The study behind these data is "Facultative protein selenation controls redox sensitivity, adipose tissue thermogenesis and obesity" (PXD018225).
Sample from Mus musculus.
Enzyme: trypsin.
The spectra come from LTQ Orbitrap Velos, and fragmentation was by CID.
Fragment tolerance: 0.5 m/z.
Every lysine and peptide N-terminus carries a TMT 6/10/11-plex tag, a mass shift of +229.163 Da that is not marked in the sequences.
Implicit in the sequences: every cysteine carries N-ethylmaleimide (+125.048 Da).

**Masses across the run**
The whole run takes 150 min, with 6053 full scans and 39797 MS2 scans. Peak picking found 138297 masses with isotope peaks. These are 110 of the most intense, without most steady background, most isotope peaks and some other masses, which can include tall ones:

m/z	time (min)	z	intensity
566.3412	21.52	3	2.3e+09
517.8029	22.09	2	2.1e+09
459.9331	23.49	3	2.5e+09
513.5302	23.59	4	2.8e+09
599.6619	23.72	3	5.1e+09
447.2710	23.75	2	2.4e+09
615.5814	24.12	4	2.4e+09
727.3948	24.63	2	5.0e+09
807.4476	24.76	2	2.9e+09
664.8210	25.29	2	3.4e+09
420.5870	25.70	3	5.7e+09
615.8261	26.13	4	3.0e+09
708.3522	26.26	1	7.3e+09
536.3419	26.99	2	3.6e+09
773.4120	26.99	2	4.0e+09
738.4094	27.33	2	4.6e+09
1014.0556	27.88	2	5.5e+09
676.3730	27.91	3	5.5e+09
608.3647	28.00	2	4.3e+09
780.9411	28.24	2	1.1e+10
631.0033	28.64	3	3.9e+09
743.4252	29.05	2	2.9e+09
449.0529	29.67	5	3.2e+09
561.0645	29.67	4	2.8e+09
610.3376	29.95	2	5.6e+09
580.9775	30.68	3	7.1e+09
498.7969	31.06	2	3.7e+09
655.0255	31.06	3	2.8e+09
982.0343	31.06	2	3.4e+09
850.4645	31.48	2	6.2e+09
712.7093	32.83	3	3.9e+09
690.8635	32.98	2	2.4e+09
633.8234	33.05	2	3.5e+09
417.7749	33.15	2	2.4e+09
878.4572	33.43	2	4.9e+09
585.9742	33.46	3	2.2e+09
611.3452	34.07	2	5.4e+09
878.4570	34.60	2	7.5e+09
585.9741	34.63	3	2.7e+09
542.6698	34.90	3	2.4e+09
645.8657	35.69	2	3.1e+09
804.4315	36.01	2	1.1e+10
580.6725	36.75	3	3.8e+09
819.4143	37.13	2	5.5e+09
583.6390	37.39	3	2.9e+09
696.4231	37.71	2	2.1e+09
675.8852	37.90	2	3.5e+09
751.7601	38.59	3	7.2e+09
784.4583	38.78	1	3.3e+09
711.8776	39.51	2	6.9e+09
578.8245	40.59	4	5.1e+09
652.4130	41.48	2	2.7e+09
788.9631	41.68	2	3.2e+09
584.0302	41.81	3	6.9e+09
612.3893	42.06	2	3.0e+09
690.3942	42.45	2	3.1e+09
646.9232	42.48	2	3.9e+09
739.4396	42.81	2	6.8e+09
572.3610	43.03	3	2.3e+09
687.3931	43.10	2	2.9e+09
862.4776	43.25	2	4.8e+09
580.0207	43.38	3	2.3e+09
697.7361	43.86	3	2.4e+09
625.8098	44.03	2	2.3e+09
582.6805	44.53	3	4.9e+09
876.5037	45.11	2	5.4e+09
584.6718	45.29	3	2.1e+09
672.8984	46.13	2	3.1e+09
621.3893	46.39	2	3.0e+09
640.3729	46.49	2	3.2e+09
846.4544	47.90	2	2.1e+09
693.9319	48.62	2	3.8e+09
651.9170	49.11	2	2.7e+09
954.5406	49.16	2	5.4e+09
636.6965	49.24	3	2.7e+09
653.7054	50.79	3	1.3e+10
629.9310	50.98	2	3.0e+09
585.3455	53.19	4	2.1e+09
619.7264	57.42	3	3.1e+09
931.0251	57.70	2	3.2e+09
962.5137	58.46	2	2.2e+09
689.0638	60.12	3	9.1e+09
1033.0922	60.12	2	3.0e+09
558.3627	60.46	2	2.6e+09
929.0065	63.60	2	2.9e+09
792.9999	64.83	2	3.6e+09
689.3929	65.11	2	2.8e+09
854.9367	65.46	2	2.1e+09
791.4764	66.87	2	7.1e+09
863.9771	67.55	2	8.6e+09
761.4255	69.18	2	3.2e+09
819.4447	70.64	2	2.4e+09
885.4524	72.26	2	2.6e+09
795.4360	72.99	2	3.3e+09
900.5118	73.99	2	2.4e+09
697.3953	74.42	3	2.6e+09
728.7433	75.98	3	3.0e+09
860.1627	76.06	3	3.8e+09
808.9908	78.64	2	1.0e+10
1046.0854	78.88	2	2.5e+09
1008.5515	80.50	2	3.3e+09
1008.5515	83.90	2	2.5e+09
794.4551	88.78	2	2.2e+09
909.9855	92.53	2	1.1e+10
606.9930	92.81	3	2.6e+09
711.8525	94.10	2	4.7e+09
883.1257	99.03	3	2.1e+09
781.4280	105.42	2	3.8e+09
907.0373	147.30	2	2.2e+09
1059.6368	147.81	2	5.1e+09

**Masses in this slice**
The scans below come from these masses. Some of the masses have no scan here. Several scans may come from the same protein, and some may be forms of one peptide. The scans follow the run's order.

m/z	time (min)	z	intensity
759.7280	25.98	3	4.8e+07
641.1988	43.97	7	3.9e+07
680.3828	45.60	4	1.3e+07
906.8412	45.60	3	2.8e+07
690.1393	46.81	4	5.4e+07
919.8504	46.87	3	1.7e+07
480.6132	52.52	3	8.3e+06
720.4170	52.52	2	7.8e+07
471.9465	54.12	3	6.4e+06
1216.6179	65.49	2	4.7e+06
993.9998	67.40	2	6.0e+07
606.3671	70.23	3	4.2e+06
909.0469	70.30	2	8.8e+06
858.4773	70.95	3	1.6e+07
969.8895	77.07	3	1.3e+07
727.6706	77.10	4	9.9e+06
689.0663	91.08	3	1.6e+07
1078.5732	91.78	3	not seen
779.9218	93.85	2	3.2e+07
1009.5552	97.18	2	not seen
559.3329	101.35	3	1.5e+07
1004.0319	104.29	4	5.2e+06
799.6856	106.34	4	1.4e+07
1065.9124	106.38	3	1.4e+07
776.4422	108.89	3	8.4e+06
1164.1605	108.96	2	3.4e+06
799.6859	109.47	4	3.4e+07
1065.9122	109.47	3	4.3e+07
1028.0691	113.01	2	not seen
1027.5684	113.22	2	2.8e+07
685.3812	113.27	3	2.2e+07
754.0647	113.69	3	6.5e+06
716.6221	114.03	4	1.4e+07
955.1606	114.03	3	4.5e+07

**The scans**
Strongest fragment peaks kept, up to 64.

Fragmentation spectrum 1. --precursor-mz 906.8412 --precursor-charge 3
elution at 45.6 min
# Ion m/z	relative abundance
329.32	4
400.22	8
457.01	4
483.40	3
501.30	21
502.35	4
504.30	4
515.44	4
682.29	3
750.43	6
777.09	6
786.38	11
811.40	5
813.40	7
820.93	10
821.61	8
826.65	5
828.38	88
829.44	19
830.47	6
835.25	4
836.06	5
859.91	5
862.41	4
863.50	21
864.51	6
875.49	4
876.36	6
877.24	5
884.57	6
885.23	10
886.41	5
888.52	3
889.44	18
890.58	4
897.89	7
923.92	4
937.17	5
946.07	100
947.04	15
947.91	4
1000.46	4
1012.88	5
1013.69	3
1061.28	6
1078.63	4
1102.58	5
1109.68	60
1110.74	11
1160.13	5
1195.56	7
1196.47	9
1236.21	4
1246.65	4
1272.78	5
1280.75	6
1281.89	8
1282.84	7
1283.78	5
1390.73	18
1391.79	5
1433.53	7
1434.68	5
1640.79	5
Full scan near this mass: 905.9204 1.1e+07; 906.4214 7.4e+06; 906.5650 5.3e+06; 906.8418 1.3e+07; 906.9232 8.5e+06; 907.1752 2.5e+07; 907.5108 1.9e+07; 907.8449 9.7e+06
Marked peaks: {"b14^2": 946.07, "y7": 828.38, "y18^2": 1109.68, "b3": 501.30, "y7 isotope": 829.44, "y13^2": 885.23, "y12^2": 820.93, "b2": 400.22, "y20^2": 1195.56, "y17^2": 1061.28, "y12": 1640.79, "b17^2": 1102.58, "y7-17": 811.40, "b20^2": 1272.78, "b12^2": 859.91, "y19^2": 1160.13, "b9": 1078.63, "b1": 329.32, "b3 isotope": 502.35, "y9": 1000.46, "b13^2": 888.52}
Call: VATPPPSAQPWKGDPSEQLVR (confident, 99%)
Protein: Tensin-2 (Tns2, Q8CGB6)

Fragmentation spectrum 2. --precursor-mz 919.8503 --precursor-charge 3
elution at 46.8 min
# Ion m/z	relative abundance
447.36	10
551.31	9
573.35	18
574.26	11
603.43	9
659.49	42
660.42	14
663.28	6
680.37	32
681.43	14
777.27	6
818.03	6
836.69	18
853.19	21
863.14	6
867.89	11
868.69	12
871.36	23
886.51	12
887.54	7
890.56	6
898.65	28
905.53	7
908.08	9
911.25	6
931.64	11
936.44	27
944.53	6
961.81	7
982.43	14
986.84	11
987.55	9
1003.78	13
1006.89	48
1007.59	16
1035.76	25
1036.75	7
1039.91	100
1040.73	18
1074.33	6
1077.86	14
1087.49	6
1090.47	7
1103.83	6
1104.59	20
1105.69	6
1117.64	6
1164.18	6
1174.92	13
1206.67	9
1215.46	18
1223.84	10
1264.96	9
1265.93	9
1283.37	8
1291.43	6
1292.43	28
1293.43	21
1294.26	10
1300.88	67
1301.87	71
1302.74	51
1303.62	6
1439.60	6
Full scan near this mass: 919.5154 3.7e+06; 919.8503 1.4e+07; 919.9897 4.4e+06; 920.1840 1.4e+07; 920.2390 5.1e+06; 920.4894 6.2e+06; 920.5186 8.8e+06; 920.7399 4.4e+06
Marked peaks: {"b13^2": 1039.91, "b8-17": 1301.87, "b8-18": 1300.88, "b8-17 isotope": 1302.74, "y5": 680.37, "b17^2": 1292.43, "y14-18^2": 898.65, "b14^2": 1104.59, "y17^2": 1215.46, "y5 isotope": 681.43, "b12^2": 982.43, "b7^2": 603.43, "y4": 551.31, "b17-18^2": 1283.37, "b4": 944.53, "y5-17": 663.28, "y10": 1439.60}
Call: VKEESSSISSLKDEFTQR (confident, 99%)
Protein: TATA element modulatory factor (Tmf1, B9EKI3)

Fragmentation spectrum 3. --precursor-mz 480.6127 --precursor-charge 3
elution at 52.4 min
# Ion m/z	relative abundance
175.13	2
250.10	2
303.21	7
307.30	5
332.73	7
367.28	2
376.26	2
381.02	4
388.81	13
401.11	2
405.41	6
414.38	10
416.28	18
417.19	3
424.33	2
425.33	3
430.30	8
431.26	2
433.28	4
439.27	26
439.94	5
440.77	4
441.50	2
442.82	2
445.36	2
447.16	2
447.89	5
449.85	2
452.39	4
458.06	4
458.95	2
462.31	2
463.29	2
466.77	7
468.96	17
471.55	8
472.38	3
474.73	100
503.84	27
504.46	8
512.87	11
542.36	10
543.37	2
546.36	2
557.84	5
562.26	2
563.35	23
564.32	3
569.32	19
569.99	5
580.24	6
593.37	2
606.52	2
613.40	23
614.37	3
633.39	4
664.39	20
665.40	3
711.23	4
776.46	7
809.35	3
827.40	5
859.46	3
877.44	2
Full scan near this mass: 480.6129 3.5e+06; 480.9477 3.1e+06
Marked peaks: {"prec-18^3": 474.73, "b8-18^2": 503.84, "b7^2": 439.27, "b5": 613.40, "y4": 563.35, "y5": 664.39, "b9^2": 569.32, "y3": 416.28, "b6^2": 388.81, "b8^2": 512.87, "y6^2": 414.38, "b4": 542.36, "b6": 776.46, "y5^2": 332.73, "y2": 303.21, "b5^2": 307.30, "y6": 827.40, "b10^2": 633.39, "y5 isotope": 665.40, "y4 isotope": 564.32, "b5 isotope": 614.37, "b7-18": 859.46, "y3 isotope": 417.19, "y1": 175.13, "y4-17": 546.36, "b7": 877.44, "y7^2": 449.85, "b4 isotope": 543.37}
Call: AVAAAYTFLQR (confident, 99%)
Protein: Endoplasmic reticulum protein SC65 (P3h4, Q8K2B0)

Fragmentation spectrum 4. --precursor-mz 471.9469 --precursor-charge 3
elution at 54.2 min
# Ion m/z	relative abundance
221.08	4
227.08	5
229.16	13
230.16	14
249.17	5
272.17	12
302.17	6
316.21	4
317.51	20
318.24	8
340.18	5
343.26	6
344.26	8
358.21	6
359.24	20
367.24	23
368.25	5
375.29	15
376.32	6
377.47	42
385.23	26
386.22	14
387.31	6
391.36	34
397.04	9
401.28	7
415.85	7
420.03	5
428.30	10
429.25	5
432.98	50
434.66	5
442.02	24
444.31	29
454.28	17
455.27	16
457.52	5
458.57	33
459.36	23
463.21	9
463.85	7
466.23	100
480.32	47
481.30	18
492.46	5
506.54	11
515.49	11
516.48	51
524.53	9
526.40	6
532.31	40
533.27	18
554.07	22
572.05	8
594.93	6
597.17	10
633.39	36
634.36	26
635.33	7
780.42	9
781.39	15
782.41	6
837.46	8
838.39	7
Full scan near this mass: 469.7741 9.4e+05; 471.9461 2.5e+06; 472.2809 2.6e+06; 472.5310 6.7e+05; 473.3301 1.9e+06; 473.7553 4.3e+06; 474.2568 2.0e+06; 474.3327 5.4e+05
Marked peaks: {"prec-18^3": 466.23, "b6-18^2": 432.98, "b2": 480.32, "y4": 532.31, "y5": 633.39, "b5^2": 391.36, "y3": 385.23, "b6^2": 442.02, "b1": 367.24, "y5^2 or b4^2": 317.51, "y4 isotope": 533.27, "b2 isotope": 481.30, "b5": 781.39, "y2": 272.17, "b7^2 or y9-18^2": 515.49, "y6": 780.42, "y9^2": 524.53, "y7": 837.46, "b8^2": 572.05, "b5 isotope": 782.41}
Call: HLPGFTFLPR (confident, 99%)
Protein: Dolichyl pyrophosphate Man9GlcNAc2 alpha-1,3-glucosyltransferase (Alg6, Q3TAE8)

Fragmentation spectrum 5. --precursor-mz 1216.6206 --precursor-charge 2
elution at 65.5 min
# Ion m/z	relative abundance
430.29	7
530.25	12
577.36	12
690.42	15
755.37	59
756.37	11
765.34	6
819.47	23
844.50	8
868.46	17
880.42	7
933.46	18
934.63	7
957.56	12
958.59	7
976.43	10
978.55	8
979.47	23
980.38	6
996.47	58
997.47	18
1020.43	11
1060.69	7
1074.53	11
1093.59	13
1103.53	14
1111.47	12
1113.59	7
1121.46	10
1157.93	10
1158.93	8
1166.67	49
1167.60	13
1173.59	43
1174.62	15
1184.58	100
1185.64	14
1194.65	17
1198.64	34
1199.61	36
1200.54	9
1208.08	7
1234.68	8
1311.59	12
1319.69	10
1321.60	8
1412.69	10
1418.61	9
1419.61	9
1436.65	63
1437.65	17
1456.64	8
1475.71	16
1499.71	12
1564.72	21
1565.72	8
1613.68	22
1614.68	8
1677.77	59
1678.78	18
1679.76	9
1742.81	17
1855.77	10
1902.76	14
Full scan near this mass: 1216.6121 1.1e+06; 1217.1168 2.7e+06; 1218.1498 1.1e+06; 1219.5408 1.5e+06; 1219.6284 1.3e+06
Marked peaks: {"b11": 1436.65, "y6": 755.37, "b13": 1677.77, "y8": 996.47, "y10": 1198.64, "b5": 819.47, "y8-17": 979.47, "y14": 1613.68, "b12": 1564.72, "y8 isotope": 997.47, "b6": 933.46, "b13 isotope": 1678.78, "y15": 1742.81, "b11 isotope": 1437.65, "y7": 868.46, "b4": 690.42, "b8-18": 1103.53, "a8": 1093.59, "y4": 530.25, "y13": 1499.71, "y9": 1111.47, "y11": 1311.59, "b3": 577.36, "y6 isotope": 756.37, "b7": 1020.43, "y12": 1412.69, "b8": 1121.46, "y16": 1855.77, "b11-17": 1419.61, "b11-18": 1418.61, "y8-18": 978.55, "b9": 1234.68, "y14 isotope": 1614.68, "b10": 1321.60, "b12 isotope": 1565.72, "b2": 430.29, "b6 isotope": 934.63, "y8-17 isotope": 980.38}
Call: EAFLENSTLSDQLPQPEER (confident, 99%)
Protein: Nesprin-2 (Syne2, Q6ZWQ0)

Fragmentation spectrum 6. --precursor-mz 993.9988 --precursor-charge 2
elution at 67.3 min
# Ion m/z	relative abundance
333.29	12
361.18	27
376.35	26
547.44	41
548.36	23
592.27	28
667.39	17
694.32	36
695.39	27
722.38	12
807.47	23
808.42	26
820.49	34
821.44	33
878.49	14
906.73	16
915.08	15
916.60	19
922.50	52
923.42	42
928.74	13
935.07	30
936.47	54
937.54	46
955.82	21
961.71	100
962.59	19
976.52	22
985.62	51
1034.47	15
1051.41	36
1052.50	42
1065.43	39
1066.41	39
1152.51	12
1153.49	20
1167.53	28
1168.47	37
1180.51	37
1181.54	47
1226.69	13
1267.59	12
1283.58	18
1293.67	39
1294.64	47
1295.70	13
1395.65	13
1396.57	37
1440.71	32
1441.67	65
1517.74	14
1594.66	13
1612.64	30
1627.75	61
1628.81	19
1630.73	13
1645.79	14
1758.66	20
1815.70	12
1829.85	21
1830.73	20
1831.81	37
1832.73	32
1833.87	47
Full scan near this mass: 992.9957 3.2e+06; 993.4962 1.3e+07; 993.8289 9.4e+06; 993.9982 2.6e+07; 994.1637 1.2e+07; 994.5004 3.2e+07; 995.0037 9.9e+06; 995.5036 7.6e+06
Marked peaks: {"b5": 936.47, "y6": 922.50, "b2": 547.44, "y9": 1293.67, "b6": 1065.43, "y8": 1180.51, "b3": 694.32, "y7": 1051.41, "y10": 1440.71, "y3": 592.27, "b1": 361.18, "y1": 376.35, "b4": 807.47, "y7-17": 1034.47, "b9": 1395.65, "b11-17": 1594.66, "b7": 1152.51, "a1": 333.29}
Call: MWFLEESNESEK (confident, 99%)
Protein: Intermembrane lipid transfer protein VPS13A (Vps13a, Q5H8C4)

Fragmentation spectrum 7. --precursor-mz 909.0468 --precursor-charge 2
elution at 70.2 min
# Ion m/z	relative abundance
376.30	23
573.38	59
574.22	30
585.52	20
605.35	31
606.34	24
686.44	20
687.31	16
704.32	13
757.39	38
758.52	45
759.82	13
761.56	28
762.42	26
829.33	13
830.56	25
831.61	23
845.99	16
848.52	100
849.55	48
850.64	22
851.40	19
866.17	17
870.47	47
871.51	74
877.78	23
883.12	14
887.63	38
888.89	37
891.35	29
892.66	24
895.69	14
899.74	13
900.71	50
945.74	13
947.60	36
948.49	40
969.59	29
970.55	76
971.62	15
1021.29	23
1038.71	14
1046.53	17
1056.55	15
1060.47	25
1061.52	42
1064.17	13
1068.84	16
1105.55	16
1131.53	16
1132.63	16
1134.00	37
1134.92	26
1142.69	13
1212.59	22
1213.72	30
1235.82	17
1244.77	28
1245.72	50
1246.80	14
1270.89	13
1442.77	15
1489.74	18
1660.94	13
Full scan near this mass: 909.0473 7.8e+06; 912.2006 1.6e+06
Marked peaks: {"y7": 848.52, "b3": 573.38, "y7 isotope": 849.55, "b6": 870.47, "b5": 757.39, "y8": 947.60, "y4": 605.35, "b3 isotope": 574.22, "b7": 969.59, "y11": 1244.77, "y6": 761.56, "y1": 376.30, "b10": 1212.59, "b4": 686.44, "b8": 1056.55, "b8-18": 1038.71, "y5": 704.32}
Call: VEDLALVSGVGATK (confident, 99%)
Protein: Endonuclease/exonuclease/phosphatase family domain-containing protein 1 (Eepd1, Q3TGW2)

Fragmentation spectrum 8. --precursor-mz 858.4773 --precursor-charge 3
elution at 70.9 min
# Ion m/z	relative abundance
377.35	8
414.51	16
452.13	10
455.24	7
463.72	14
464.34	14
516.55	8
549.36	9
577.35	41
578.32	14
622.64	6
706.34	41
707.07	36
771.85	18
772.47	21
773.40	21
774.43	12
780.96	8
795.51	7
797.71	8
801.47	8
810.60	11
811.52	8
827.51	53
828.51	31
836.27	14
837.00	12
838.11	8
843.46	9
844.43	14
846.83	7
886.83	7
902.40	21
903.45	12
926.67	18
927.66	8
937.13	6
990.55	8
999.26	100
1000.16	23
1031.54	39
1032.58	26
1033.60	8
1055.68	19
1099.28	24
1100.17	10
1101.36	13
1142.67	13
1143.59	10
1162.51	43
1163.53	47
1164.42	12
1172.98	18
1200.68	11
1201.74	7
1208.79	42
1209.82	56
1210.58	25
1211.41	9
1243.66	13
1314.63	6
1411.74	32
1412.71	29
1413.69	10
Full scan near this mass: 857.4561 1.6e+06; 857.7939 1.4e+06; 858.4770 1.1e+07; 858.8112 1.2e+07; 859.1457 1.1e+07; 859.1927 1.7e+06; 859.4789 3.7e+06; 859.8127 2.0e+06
Marked peaks: {"y16^2": 999.26, "y5": 827.51, "b8": 1162.51, "b3": 577.35, "y11^2": 706.34, "b7": 1031.54, "y11": 1411.74, "y5 isotope": 828.51, "y11 isotope": 1412.71, "b7 isotope": 1032.58, "y18^2": 1099.28, "b6": 902.40, "y7 or y17^2": 1055.68, "y6": 926.67, "y12^2": 771.85, "y5^2": 414.51, "y13^2": 836.27, "y6^2": 463.72, "b3 isotope": 578.32, "b2": 464.34, "b16^2": 1101.36, "y8": 1142.67, "y9": 1243.66, "b6 isotope": 903.45, "y8 isotope": 1143.59, "a3": 549.36, "y6 isotope": 927.66, "b1": 377.35, "y9^2": 622.64, "y10": 1314.63}
Call: FSLPVEEMPATSEVPKPTR (confident, 99%)
Protein: Nesprin-2 (Syne2, Q6ZWQ0)

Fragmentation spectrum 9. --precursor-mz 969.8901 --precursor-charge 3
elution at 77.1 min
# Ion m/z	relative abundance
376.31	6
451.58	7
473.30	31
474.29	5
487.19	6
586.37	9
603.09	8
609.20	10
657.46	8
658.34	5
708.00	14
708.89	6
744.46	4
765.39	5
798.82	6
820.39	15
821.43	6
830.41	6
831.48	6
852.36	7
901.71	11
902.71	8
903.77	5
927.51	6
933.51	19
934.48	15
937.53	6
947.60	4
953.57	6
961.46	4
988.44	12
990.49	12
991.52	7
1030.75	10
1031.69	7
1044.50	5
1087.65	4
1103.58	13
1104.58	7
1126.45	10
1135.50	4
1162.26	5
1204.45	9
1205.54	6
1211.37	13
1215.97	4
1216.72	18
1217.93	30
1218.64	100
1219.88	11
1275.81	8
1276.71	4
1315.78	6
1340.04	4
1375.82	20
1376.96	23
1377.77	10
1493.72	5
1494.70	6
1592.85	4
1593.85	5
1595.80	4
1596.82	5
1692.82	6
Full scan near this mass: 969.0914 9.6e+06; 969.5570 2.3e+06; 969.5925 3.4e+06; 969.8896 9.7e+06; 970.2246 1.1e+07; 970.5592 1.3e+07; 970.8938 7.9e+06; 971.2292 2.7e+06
Marked peaks: {"b18^2": 1218.64, "y2": 473.30, "b6": 933.51, "y6": 1216.72, "b5": 820.39, "y8^2": 708.00, "b8": 1103.58, "y18^2": 1211.37, "y14^2": 988.44, "b7": 990.49, "y4": 901.71, "y16^2": 1126.45, "y6^2": 609.20, "y5 or b17-18^2": 1030.75, "b3": 586.37, "y19^2": 1275.81, "b4": 657.46, "b7 isotope": 991.52, "b8 isotope": 1104.58, "b5 isotope": 821.43, "b2": 487.19, "y1": 376.31, "y7": 1315.78, "y9^2": 765.39, "b13 isotope": 1593.85, "b12": 1493.72, "y2 isotope": 474.29, "y15^2": 1044.50, "b13": 1592.85}
Call: QEVAYIGITSSDVVWEAKPK (confident, 99%)
Protein: Intermembrane lipid transfer protein VPS13A (Vps13a, Q5H8C4)

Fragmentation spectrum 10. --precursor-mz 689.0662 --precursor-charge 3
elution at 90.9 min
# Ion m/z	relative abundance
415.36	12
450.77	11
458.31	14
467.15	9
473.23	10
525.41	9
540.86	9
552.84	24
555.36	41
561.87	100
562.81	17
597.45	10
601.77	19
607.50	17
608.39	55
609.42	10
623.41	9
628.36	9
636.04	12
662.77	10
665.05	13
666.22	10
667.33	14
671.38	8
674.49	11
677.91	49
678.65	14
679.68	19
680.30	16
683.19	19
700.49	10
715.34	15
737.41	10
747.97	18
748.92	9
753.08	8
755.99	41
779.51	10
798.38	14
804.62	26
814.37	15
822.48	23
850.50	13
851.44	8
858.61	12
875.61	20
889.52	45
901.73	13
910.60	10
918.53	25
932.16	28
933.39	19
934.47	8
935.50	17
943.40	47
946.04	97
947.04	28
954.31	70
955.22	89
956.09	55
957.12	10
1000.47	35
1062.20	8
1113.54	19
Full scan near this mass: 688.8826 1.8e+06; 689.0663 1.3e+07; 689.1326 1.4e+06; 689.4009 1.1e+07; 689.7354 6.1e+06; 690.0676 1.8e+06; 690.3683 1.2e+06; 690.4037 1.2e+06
Marked peaks: {"y10^2": 561.87, "b15^2": 946.04, "b10^2": 677.91, "b6": 943.40, "b14^2": 889.52, "y5": 555.36, "b11^2": 755.99, "b7": 1000.47, "y15^2 or b12^2": 804.62, "y7-17": 822.48, "prec-18^3": 683.19, "b8": 1113.54, "y14^2": 747.97, "b5": 814.37, "b4": 715.34, "y4 or b1": 458.31, "b3": 628.36}
Call: CLGSVEGLLQRPGLLR (confident, 99%)
Protein: Nesprin-2 (Syne2, Q6ZWQ0)

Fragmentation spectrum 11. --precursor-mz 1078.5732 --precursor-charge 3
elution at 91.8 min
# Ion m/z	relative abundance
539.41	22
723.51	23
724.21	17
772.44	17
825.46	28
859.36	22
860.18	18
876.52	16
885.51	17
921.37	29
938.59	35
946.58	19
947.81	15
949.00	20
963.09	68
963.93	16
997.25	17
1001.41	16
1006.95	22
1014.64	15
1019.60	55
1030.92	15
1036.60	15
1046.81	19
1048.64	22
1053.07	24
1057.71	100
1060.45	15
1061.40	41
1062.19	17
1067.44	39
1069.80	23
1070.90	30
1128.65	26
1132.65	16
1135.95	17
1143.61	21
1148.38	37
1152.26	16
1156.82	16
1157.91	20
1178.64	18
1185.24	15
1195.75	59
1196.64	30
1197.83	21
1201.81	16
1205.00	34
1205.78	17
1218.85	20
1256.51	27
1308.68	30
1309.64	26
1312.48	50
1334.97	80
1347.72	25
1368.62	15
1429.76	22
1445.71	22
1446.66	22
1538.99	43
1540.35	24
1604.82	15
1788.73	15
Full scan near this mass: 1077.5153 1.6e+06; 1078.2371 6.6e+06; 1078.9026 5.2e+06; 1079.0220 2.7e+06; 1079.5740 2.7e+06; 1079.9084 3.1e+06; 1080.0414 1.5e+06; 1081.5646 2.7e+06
Marked peaks: {"b16^2": 963.09, "y8": 1195.75, "b17^2": 1019.60, "b22^2": 1312.48, "y7": 1067.44, "b19^2": 1148.38, "y6": 938.59, "b20^2": 1205.00, "y9": 1308.68, "y8 isotope": 1196.64, "y5": 825.46, "b8": 1128.65, "y9 isotope": 1309.64, "b23^2": 1347.72, "y17^2": 1053.07, "y10^2 or b11^2": 723.51, "b11 or y10": 1445.71, "y13^2 or b14^2": 859.36, "y2": 539.41, "y8-17": 1178.64, "b5": 772.44}
Call: ASQQQLQDTESALSAHLQELTNAYK picked at isotope +1 (confident, 98%)
Protein: Nesprin-2 (Syne2, Q6ZWQ0)

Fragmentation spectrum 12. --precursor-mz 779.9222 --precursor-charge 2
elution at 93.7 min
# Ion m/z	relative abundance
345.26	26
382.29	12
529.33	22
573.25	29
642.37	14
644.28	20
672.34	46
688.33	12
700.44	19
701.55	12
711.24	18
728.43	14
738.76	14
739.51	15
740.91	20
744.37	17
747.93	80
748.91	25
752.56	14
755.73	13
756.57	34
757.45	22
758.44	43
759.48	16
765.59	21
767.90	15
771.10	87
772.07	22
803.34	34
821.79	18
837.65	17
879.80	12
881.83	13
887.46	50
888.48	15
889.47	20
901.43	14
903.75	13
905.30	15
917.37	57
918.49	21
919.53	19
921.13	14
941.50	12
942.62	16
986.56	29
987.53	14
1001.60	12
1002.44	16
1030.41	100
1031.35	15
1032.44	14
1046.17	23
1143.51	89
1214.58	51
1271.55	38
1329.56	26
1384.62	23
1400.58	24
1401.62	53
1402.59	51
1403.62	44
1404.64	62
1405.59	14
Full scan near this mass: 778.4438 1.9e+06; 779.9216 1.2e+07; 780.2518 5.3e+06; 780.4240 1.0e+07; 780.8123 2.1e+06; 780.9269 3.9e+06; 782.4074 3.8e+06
Marked peaks: {"b6": 1030.41, "b7": 1143.51, "prec-18^2": 771.10, "b5": 917.37, "y9": 1214.58, "y7": 887.46, "b3": 672.34, "b8": 1271.55, "y6": 756.57, "b4": 803.34, "b2": 573.25, "y8": 986.56, "b1": 345.26, "b9": 1384.62, "y4": 529.33, "b5 isotope": 918.49, "a3": 644.28, "a6": 1002.44, "y7 isotope": 888.48, "b6 isotope": 1031.35, "y5": 642.37, "y8 isotope": 987.53}
Call: DCVMNLIQLR (confident, 99%)
Protein: Intermembrane lipid transfer protein VPS13A (Vps13a, Q5H8C4)

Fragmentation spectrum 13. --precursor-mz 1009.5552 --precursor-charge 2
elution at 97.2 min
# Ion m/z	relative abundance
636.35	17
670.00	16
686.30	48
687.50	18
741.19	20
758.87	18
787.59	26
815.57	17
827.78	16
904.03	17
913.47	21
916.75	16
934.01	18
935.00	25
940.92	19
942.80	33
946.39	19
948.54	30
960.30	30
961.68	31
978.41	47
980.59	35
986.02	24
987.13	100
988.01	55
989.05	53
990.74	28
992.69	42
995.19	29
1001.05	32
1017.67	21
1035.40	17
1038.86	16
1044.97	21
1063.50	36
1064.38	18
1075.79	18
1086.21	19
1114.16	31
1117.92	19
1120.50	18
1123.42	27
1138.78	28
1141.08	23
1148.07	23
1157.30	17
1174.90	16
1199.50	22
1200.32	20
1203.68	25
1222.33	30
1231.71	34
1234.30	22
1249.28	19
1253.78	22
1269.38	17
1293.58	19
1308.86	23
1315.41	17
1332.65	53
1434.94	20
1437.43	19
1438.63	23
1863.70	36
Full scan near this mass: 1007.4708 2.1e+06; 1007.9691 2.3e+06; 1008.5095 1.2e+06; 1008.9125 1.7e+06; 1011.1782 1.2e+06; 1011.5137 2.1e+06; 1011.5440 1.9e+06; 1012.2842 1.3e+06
Marked peaks: {"y9": 1332.65, "b4": 686.30, "b8": 1231.71, "y5": 787.59, "y8": 1203.68, "y7": 1017.67, "b4 isotope": 687.50, "b5": 815.57, "y6": 916.75}
Call: NNIDEWTEQILGK (probable, 90%)
Protein: Nesprin-2 (Syne2, Q6ZWQ0)

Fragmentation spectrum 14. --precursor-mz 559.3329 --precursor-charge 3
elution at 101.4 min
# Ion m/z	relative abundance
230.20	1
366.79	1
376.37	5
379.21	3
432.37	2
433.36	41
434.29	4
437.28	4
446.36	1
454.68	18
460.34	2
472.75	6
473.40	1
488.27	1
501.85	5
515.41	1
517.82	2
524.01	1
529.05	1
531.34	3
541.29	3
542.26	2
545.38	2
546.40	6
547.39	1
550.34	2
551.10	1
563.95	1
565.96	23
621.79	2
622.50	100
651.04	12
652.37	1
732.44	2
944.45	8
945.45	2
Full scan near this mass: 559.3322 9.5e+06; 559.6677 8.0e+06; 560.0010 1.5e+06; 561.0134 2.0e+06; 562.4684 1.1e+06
Marked peaks: {"b10^2": 622.50, "y2": 433.36, "b9^2": 565.96, "b11^2": 651.04, "b8": 944.45, "b8^2": 472.75, "y3": 546.40, "y1": 376.37, "y2 isotope": 434.29, "b7^2": 437.28, "y4": 732.44, "b8 isotope": 945.45, "y3 isotope": 547.39}
Call: SDIGSIAAWLGK (confident, 99%)
Protein: Nesprin-2 (Syne2, Q6ZWQ0)

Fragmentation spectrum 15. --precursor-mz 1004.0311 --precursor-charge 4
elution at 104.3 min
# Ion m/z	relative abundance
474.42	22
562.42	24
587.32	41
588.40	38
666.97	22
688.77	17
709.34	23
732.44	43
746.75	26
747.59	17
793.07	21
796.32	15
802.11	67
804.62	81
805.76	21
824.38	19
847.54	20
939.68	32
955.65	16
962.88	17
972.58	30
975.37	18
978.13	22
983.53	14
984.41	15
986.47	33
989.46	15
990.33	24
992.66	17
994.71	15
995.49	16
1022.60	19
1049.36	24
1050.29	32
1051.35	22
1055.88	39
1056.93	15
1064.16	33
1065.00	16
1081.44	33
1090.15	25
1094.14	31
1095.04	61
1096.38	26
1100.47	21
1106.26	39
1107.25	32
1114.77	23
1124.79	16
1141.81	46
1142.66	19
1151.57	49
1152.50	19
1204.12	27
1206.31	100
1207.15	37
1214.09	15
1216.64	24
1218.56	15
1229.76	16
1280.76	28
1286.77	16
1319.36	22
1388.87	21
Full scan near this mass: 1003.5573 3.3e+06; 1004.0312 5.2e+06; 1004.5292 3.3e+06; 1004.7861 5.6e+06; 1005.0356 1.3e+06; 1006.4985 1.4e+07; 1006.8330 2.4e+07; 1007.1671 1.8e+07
Marked peaks: {"b17^2": 1206.31, "b10^2 or b17^3": 804.62, "y12^2": 802.11, "b27^3": 1151.57, "b16^2": 1141.81, "y4": 732.44, "b15^2": 1106.26, "y24^3": 1064.16, "y7": 1081.44, "y28^3": 1216.64, "y2": 562.42, "b4": 709.34, "b19^2": 1319.36, "y5": 847.54, "b5": 824.38, "b7": 1022.60, "y8": 1218.56, "y6": 994.71}
Call: HLNDDVVKIDFEDVIAEPEGTHSFDGIWK (confident, 99%)
Protein: Caveolin-1 (Cav1, P49817)

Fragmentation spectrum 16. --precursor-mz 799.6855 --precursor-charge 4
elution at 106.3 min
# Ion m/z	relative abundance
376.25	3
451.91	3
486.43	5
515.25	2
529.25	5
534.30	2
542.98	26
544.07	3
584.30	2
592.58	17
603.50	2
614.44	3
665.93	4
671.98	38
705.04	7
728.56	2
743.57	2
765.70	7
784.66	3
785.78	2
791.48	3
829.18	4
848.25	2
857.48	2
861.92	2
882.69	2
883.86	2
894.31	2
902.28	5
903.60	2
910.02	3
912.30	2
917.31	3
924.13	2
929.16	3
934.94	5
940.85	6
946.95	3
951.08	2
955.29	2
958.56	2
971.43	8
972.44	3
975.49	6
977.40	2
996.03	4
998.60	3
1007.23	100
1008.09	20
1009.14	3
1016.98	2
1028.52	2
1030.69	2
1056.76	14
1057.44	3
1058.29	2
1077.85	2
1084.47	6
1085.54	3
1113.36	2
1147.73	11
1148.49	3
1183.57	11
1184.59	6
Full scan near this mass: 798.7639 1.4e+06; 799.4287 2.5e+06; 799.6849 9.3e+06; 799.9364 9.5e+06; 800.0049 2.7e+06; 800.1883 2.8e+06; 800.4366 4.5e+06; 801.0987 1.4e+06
Marked peaks: {"y16^2": 1007.23, "y16^3": 671.98, "b8^2": 542.98, "b9^2": 592.58, "y17^2": 1056.76, "b18^2": 1147.73, "b9": 1183.57, "b7": 971.43, "b9 isotope": 1184.59, "b8": 1084.47, "b16^2": 996.03, "b4": 614.44, "b7 isotope": 972.44, "b8 isotope": 1085.54, "y1": 376.25}
Call: N(+0.98)GIVNENIVPEGYDFVFRPISASAK (probable, 90%)
Protein: Intermembrane lipid transfer protein VPS13A (Vps13a, Q5H8C4)

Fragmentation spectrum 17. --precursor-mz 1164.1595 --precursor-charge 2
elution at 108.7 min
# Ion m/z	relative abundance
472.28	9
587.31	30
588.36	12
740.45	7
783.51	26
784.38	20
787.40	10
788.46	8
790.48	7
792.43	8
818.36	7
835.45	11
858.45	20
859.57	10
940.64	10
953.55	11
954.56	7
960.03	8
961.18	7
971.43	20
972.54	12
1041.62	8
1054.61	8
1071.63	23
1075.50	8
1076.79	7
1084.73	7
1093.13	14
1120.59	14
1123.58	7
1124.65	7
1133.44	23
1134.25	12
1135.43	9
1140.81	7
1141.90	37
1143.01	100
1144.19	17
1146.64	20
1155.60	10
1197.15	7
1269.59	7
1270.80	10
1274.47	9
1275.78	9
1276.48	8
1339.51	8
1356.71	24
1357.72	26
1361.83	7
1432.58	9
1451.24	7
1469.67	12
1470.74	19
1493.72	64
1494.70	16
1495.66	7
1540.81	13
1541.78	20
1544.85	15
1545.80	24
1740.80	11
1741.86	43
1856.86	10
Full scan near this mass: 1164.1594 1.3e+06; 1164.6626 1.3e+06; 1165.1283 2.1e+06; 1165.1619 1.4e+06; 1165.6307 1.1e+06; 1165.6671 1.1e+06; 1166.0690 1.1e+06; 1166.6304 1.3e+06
Marked peaks: {"b3": 587.31, "y7": 783.51, "b11-17": 1357.72, "y13 or b11-18": 1356.71, "b7": 971.43, "b6": 858.45, "b13": 1544.85, "y15": 1540.81, "b7 isotope": 972.54, "y14": 1469.67, "b3 isotope": 588.36, "y9 or b7-18": 953.55, "b6 isotope": 859.57, "b5": 787.40, "y4 or b2": 472.28, "y10": 1054.61, "y11-17": 1124.65, "y12": 1269.59, "y11-18": 1123.58, "y16-18^2": 818.36}
Call: ELDSLALSQSTGLPTLSLPR (confident, 99%)
Protein: Twinkle mtDNA helicase (Twnk, Q8CIW5)

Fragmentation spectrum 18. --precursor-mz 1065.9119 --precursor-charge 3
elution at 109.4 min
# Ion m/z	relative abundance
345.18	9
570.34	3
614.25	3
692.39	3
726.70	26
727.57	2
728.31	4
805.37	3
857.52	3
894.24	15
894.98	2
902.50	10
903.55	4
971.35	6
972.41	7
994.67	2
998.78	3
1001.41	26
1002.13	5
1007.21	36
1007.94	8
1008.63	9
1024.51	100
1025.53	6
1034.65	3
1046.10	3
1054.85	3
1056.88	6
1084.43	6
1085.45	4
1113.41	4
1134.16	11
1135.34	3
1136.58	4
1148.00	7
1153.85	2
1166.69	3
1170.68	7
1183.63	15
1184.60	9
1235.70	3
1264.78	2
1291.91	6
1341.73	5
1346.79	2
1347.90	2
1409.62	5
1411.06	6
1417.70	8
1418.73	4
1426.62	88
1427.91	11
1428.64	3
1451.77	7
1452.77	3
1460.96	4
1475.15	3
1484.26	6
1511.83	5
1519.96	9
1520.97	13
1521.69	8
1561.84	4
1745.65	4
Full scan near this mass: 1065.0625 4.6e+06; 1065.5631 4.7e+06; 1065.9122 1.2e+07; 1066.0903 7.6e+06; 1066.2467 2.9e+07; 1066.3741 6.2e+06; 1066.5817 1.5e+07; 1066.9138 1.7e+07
The same neutral mass as scan 16, at another charge, but 3 min later. The peaks in common include that scan's b4, b7, b8, b9 and y16^2.
Marked peaks: {"y24^2": 1426.62, "y16^2": 1007.21, "y11^2": 726.70, "y14^2": 894.24, "b9": 1183.63, "y7": 902.50, "b1": 345.18, "b9 isotope": 1184.60, "y24-17^2 or y24-18^2": 1417.70, "y11": 1451.77, "b7": 971.35, "y21^2": 1291.91, "b8": 1084.43, "b11": 1409.62, "b8 isotope": 1085.45, "y7 isotope": 903.55, "b5": 728.31, "b4": 614.25, "y11 isotope": 1452.77, "y6": 805.37, "y5": 692.39, "b6": 857.52}
Call: N(+0.98)GIVNENIVPEGYDFVFRPISASAK (probable, 90%)
Protein: Intermembrane lipid transfer protein VPS13A (Vps13a, Q5H8C4)

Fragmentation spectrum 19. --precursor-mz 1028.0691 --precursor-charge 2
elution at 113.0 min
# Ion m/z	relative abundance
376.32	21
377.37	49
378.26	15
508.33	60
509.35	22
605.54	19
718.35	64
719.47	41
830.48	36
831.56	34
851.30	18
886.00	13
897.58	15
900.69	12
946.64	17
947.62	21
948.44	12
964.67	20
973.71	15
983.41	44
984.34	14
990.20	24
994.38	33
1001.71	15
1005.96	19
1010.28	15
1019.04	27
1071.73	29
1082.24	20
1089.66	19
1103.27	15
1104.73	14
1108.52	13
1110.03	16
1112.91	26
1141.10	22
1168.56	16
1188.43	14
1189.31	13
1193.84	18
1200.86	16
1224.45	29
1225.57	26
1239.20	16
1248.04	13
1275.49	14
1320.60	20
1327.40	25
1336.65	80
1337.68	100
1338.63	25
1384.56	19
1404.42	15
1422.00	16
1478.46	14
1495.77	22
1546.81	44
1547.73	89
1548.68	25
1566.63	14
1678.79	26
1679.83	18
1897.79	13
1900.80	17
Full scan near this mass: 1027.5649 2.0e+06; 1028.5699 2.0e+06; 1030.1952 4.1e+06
Marked peaks: {"b12-18": 1547.73, "y10": 1336.65, "b4": 718.35, "b2": 508.33, "b1": 377.37, "y12": 1546.81, "y6": 830.48, "b8": 1224.45, "b8 isotope": 1225.57, "b13": 1678.79, "b2 isotope": 509.35, "y1": 376.32, "b13 isotope": 1679.83, "b1 isotope": 378.26, "y8": 1108.52}
Call: FMPIPMYDAAQALK picked at isotope +1 (confident, 98%)
Protein: F-actin-uncapping protein LRRC16A (Carmil1, Q6EDY6)

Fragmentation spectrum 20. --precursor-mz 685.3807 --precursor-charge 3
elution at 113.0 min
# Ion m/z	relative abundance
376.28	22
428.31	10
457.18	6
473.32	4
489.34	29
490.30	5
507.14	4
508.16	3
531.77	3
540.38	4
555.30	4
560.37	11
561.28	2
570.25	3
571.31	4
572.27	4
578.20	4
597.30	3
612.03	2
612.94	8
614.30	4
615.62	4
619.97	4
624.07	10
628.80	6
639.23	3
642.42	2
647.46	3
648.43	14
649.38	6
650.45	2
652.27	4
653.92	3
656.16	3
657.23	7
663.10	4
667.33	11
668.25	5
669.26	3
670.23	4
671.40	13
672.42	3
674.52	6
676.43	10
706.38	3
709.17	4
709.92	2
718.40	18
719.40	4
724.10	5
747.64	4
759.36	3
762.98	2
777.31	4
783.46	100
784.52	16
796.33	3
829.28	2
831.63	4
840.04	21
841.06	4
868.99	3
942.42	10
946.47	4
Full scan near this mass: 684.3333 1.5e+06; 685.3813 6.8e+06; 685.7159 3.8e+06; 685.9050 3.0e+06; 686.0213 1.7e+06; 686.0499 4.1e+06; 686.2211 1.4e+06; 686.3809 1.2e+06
Marked peaks: {"b12^2": 783.46, "y2": 489.34, "y1": 376.28, "b4": 718.40, "b9^2": 648.43, "y4-17": 671.40, "y3": 560.37, "b8^2": 612.94, "b6": 946.47, "b4 isotope": 719.40, "y4-17 isotope": 672.42, "y3 isotope": 561.28}
Call: FMPIPMYDAAQALK (confident, 99%)
Protein: F-actin-uncapping protein LRRC16A (Carmil1, Q6EDY6)

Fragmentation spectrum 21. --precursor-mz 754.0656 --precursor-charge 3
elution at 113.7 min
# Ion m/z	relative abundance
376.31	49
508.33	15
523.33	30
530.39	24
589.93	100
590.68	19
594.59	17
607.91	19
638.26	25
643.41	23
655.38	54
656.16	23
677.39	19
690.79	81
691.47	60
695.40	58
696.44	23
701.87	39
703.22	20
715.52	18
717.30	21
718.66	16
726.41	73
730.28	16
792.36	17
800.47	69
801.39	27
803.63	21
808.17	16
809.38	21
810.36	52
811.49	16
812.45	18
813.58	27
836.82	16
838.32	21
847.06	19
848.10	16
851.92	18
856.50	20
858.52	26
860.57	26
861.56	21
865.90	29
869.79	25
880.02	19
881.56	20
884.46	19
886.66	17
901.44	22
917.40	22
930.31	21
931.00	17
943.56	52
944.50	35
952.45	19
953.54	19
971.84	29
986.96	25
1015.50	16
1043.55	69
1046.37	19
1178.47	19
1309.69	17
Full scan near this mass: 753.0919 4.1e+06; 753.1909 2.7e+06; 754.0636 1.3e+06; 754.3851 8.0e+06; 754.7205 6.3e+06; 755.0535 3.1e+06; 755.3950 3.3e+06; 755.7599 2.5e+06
Marked peaks: {"b17^2": 1043.55, "b13-18^2": 800.47, "b10^2": 701.87, "b14^2": 865.90, "y8": 858.52, "b16^2": 986.96, "y4": 530.39, "y5": 643.41, "b7": 917.40, "b13^2": 809.38, "b5": 717.30, "b8": 1046.37, "y10^2": 607.91, "b11^2": 730.28, "y14^2": 836.82}
Call: ASVTESLEQCGSALELLR (probable, 90%)
Protein: Nesprin-2 (Syne2, Q6ZWQ0)

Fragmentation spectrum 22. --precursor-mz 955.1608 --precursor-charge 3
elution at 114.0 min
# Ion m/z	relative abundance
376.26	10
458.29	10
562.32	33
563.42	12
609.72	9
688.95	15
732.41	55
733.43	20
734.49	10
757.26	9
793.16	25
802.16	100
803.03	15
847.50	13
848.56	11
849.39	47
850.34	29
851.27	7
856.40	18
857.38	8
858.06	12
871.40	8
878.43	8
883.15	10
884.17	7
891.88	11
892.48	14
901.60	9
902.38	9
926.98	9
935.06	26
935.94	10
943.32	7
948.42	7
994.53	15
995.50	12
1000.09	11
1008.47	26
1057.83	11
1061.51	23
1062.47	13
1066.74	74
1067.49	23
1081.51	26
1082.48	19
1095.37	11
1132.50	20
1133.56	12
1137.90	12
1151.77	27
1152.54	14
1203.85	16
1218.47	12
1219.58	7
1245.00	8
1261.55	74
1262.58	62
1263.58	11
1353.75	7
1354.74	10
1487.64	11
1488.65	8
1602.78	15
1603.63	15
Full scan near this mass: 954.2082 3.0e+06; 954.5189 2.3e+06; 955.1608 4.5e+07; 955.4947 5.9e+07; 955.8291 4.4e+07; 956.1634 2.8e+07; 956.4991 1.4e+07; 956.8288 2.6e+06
Compared with scan 15, this peptide measures about 1149.63 Da lighter. Shared peaks include scan 15's y2, y4, y5, y6, y7, y8 and y12^2.
Marked peaks: {"y12^2": 802.16, "b17^2": 1066.74, "b9 or y20^2": 1261.55, "y4": 732.41, "b5": 849.39, "y2": 562.32, "b5 isotope": 850.34, "b19^2": 1151.77, "y7": 1081.51, "y16^2": 1008.47, "b7": 1061.51, "b8": 1132.50, "y4 isotope": 733.43, "y7 isotope": 1082.48, "y19^2": 1203.85, "y12": 1602.78, "y12 isotope": 1603.63, "y6": 994.53, "y10^2": 688.95, "y5": 847.50, "b7 isotope": 1062.47, "b8 isotope": 1133.56, "y6 isotope": 995.50, "y2 isotope": 563.42, "y8": 1218.47, "b14^2": 891.88, "b18^2": 1095.37, "b11": 1487.64, "b16-18^2": 1000.09, "b2": 458.29, "y1": 376.26, "b20^2": 1245.00, "b6": 948.42, "y8 isotope": 1219.58}
Call: IDFEDVIAEPEGTHSFDGIWK (confident, 99%)
Protein: Caveolin-1 (Cav1, P49817)

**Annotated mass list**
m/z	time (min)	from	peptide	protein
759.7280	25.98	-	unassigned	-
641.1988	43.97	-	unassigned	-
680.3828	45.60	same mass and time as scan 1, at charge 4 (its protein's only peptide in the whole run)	VATPPPSAQPWKGDPSEQLVR	Tns2 (rests on one peptide)
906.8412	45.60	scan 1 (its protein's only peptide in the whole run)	VATPPPSAQPWKGDPSEQLVR	Tns2 (rests on one peptide)
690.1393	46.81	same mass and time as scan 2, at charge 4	VKEESSSISSLKDEFTQR	Tmf1
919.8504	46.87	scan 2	VKEESSSISSLKDEFTQR	Tmf1
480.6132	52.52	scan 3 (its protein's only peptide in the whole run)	AVAAAYTFLQR	P3h4 (rests on one peptide)
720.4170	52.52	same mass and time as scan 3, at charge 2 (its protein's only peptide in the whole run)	AVAAAYTFLQR	P3h4 (rests on one peptide)
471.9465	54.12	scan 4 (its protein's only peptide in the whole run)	HLPGFTFLPR	Alg6 (rests on one peptide)
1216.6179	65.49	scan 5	EAFLENSTLSDQLPQPEER	Syne2
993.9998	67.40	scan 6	MWFLEESNESEK	Vps13a
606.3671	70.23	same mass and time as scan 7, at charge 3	VEDLALVSGVGATK	Eepd1
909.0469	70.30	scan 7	VEDLALVSGVGATK	Eepd1
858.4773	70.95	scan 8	FSLPVEEMPATSEVPKPTR	Syne2
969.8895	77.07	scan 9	QEVAYIGITSSDVVWEAKPK	Vps13a
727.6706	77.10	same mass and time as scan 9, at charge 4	QEVAYIGITSSDVVWEAKPK	Vps13a
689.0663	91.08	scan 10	CLGSVEGLLQRPGLLR	Syne2
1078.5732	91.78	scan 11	ASQQQLQDTESALSAHLQELTNAYK picked at isotope +1	Syne2
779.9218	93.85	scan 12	DCVMNLIQLR	Vps13a
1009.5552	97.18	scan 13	NNIDEWTEQILGK	Syne2
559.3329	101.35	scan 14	SDIGSIAAWLGK	Syne2
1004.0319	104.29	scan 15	HLNDDVVKIDFEDVIAEPEGTHSFDGIWK	Cav1
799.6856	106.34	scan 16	N(+0.98)GIVNENIVPEGYDFVFRPISASAK	Vps13a
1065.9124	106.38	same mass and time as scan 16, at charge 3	N(+0.98)GIVNENIVPEGYDFVFRPISASAK	Vps13a
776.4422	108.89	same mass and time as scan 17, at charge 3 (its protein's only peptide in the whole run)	ELDSLALSQSTGLPTLSLPR	Twnk (rests on one peptide)
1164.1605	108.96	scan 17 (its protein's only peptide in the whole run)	ELDSLALSQSTGLPTLSLPR	Twnk (rests on one peptide)
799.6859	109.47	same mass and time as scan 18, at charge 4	N(+0.98)GIVNENIVPEGYDFVFRPISASAK	Vps13a
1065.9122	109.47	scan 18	N(+0.98)GIVNENIVPEGYDFVFRPISASAK	Vps13a
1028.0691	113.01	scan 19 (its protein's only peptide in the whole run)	FMPIPMYDAAQALK picked at isotope +1	Carmil1 (rests on one peptide)
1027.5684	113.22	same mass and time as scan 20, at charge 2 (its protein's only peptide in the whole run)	FMPIPMYDAAQALK	Carmil1 (rests on one peptide)
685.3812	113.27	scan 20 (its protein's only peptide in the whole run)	FMPIPMYDAAQALK	Carmil1 (rests on one peptide)
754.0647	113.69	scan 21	ASVTESLEQCGSALELLR	Syne2
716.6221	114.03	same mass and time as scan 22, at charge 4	IDFEDVIAEPEGTHSFDGIWK	Cav1
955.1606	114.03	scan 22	IDFEDVIAEPEGTHSFDGIWK	Cav1

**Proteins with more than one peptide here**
- Scans 5, 8, 10, 11, 13, 14 and 21: 7 peptides of Nesprin-2 (Syne2, Q6ZWQ0). These scans cover residues 1511-1528, 1646-1658, 2363-2381, 2869-2893, 4530-4545, 5430-5448 and 6543-6554 of its 6874 residues.
- Scans 6, 9, 12, 16 and 18: 4 peptides of Intermembrane lipid transfer protein VPS13A (Vps13a, Q5H8C4). These scans cover residues 237-261, 869-878, 1690-1701 and 2535-2554 of its 3166 residues.
- Scans 15 and 22: 2 peptides of Caveolin-1 (Cav1, P49817). These scans cover residues 58-86 of its 178 residues.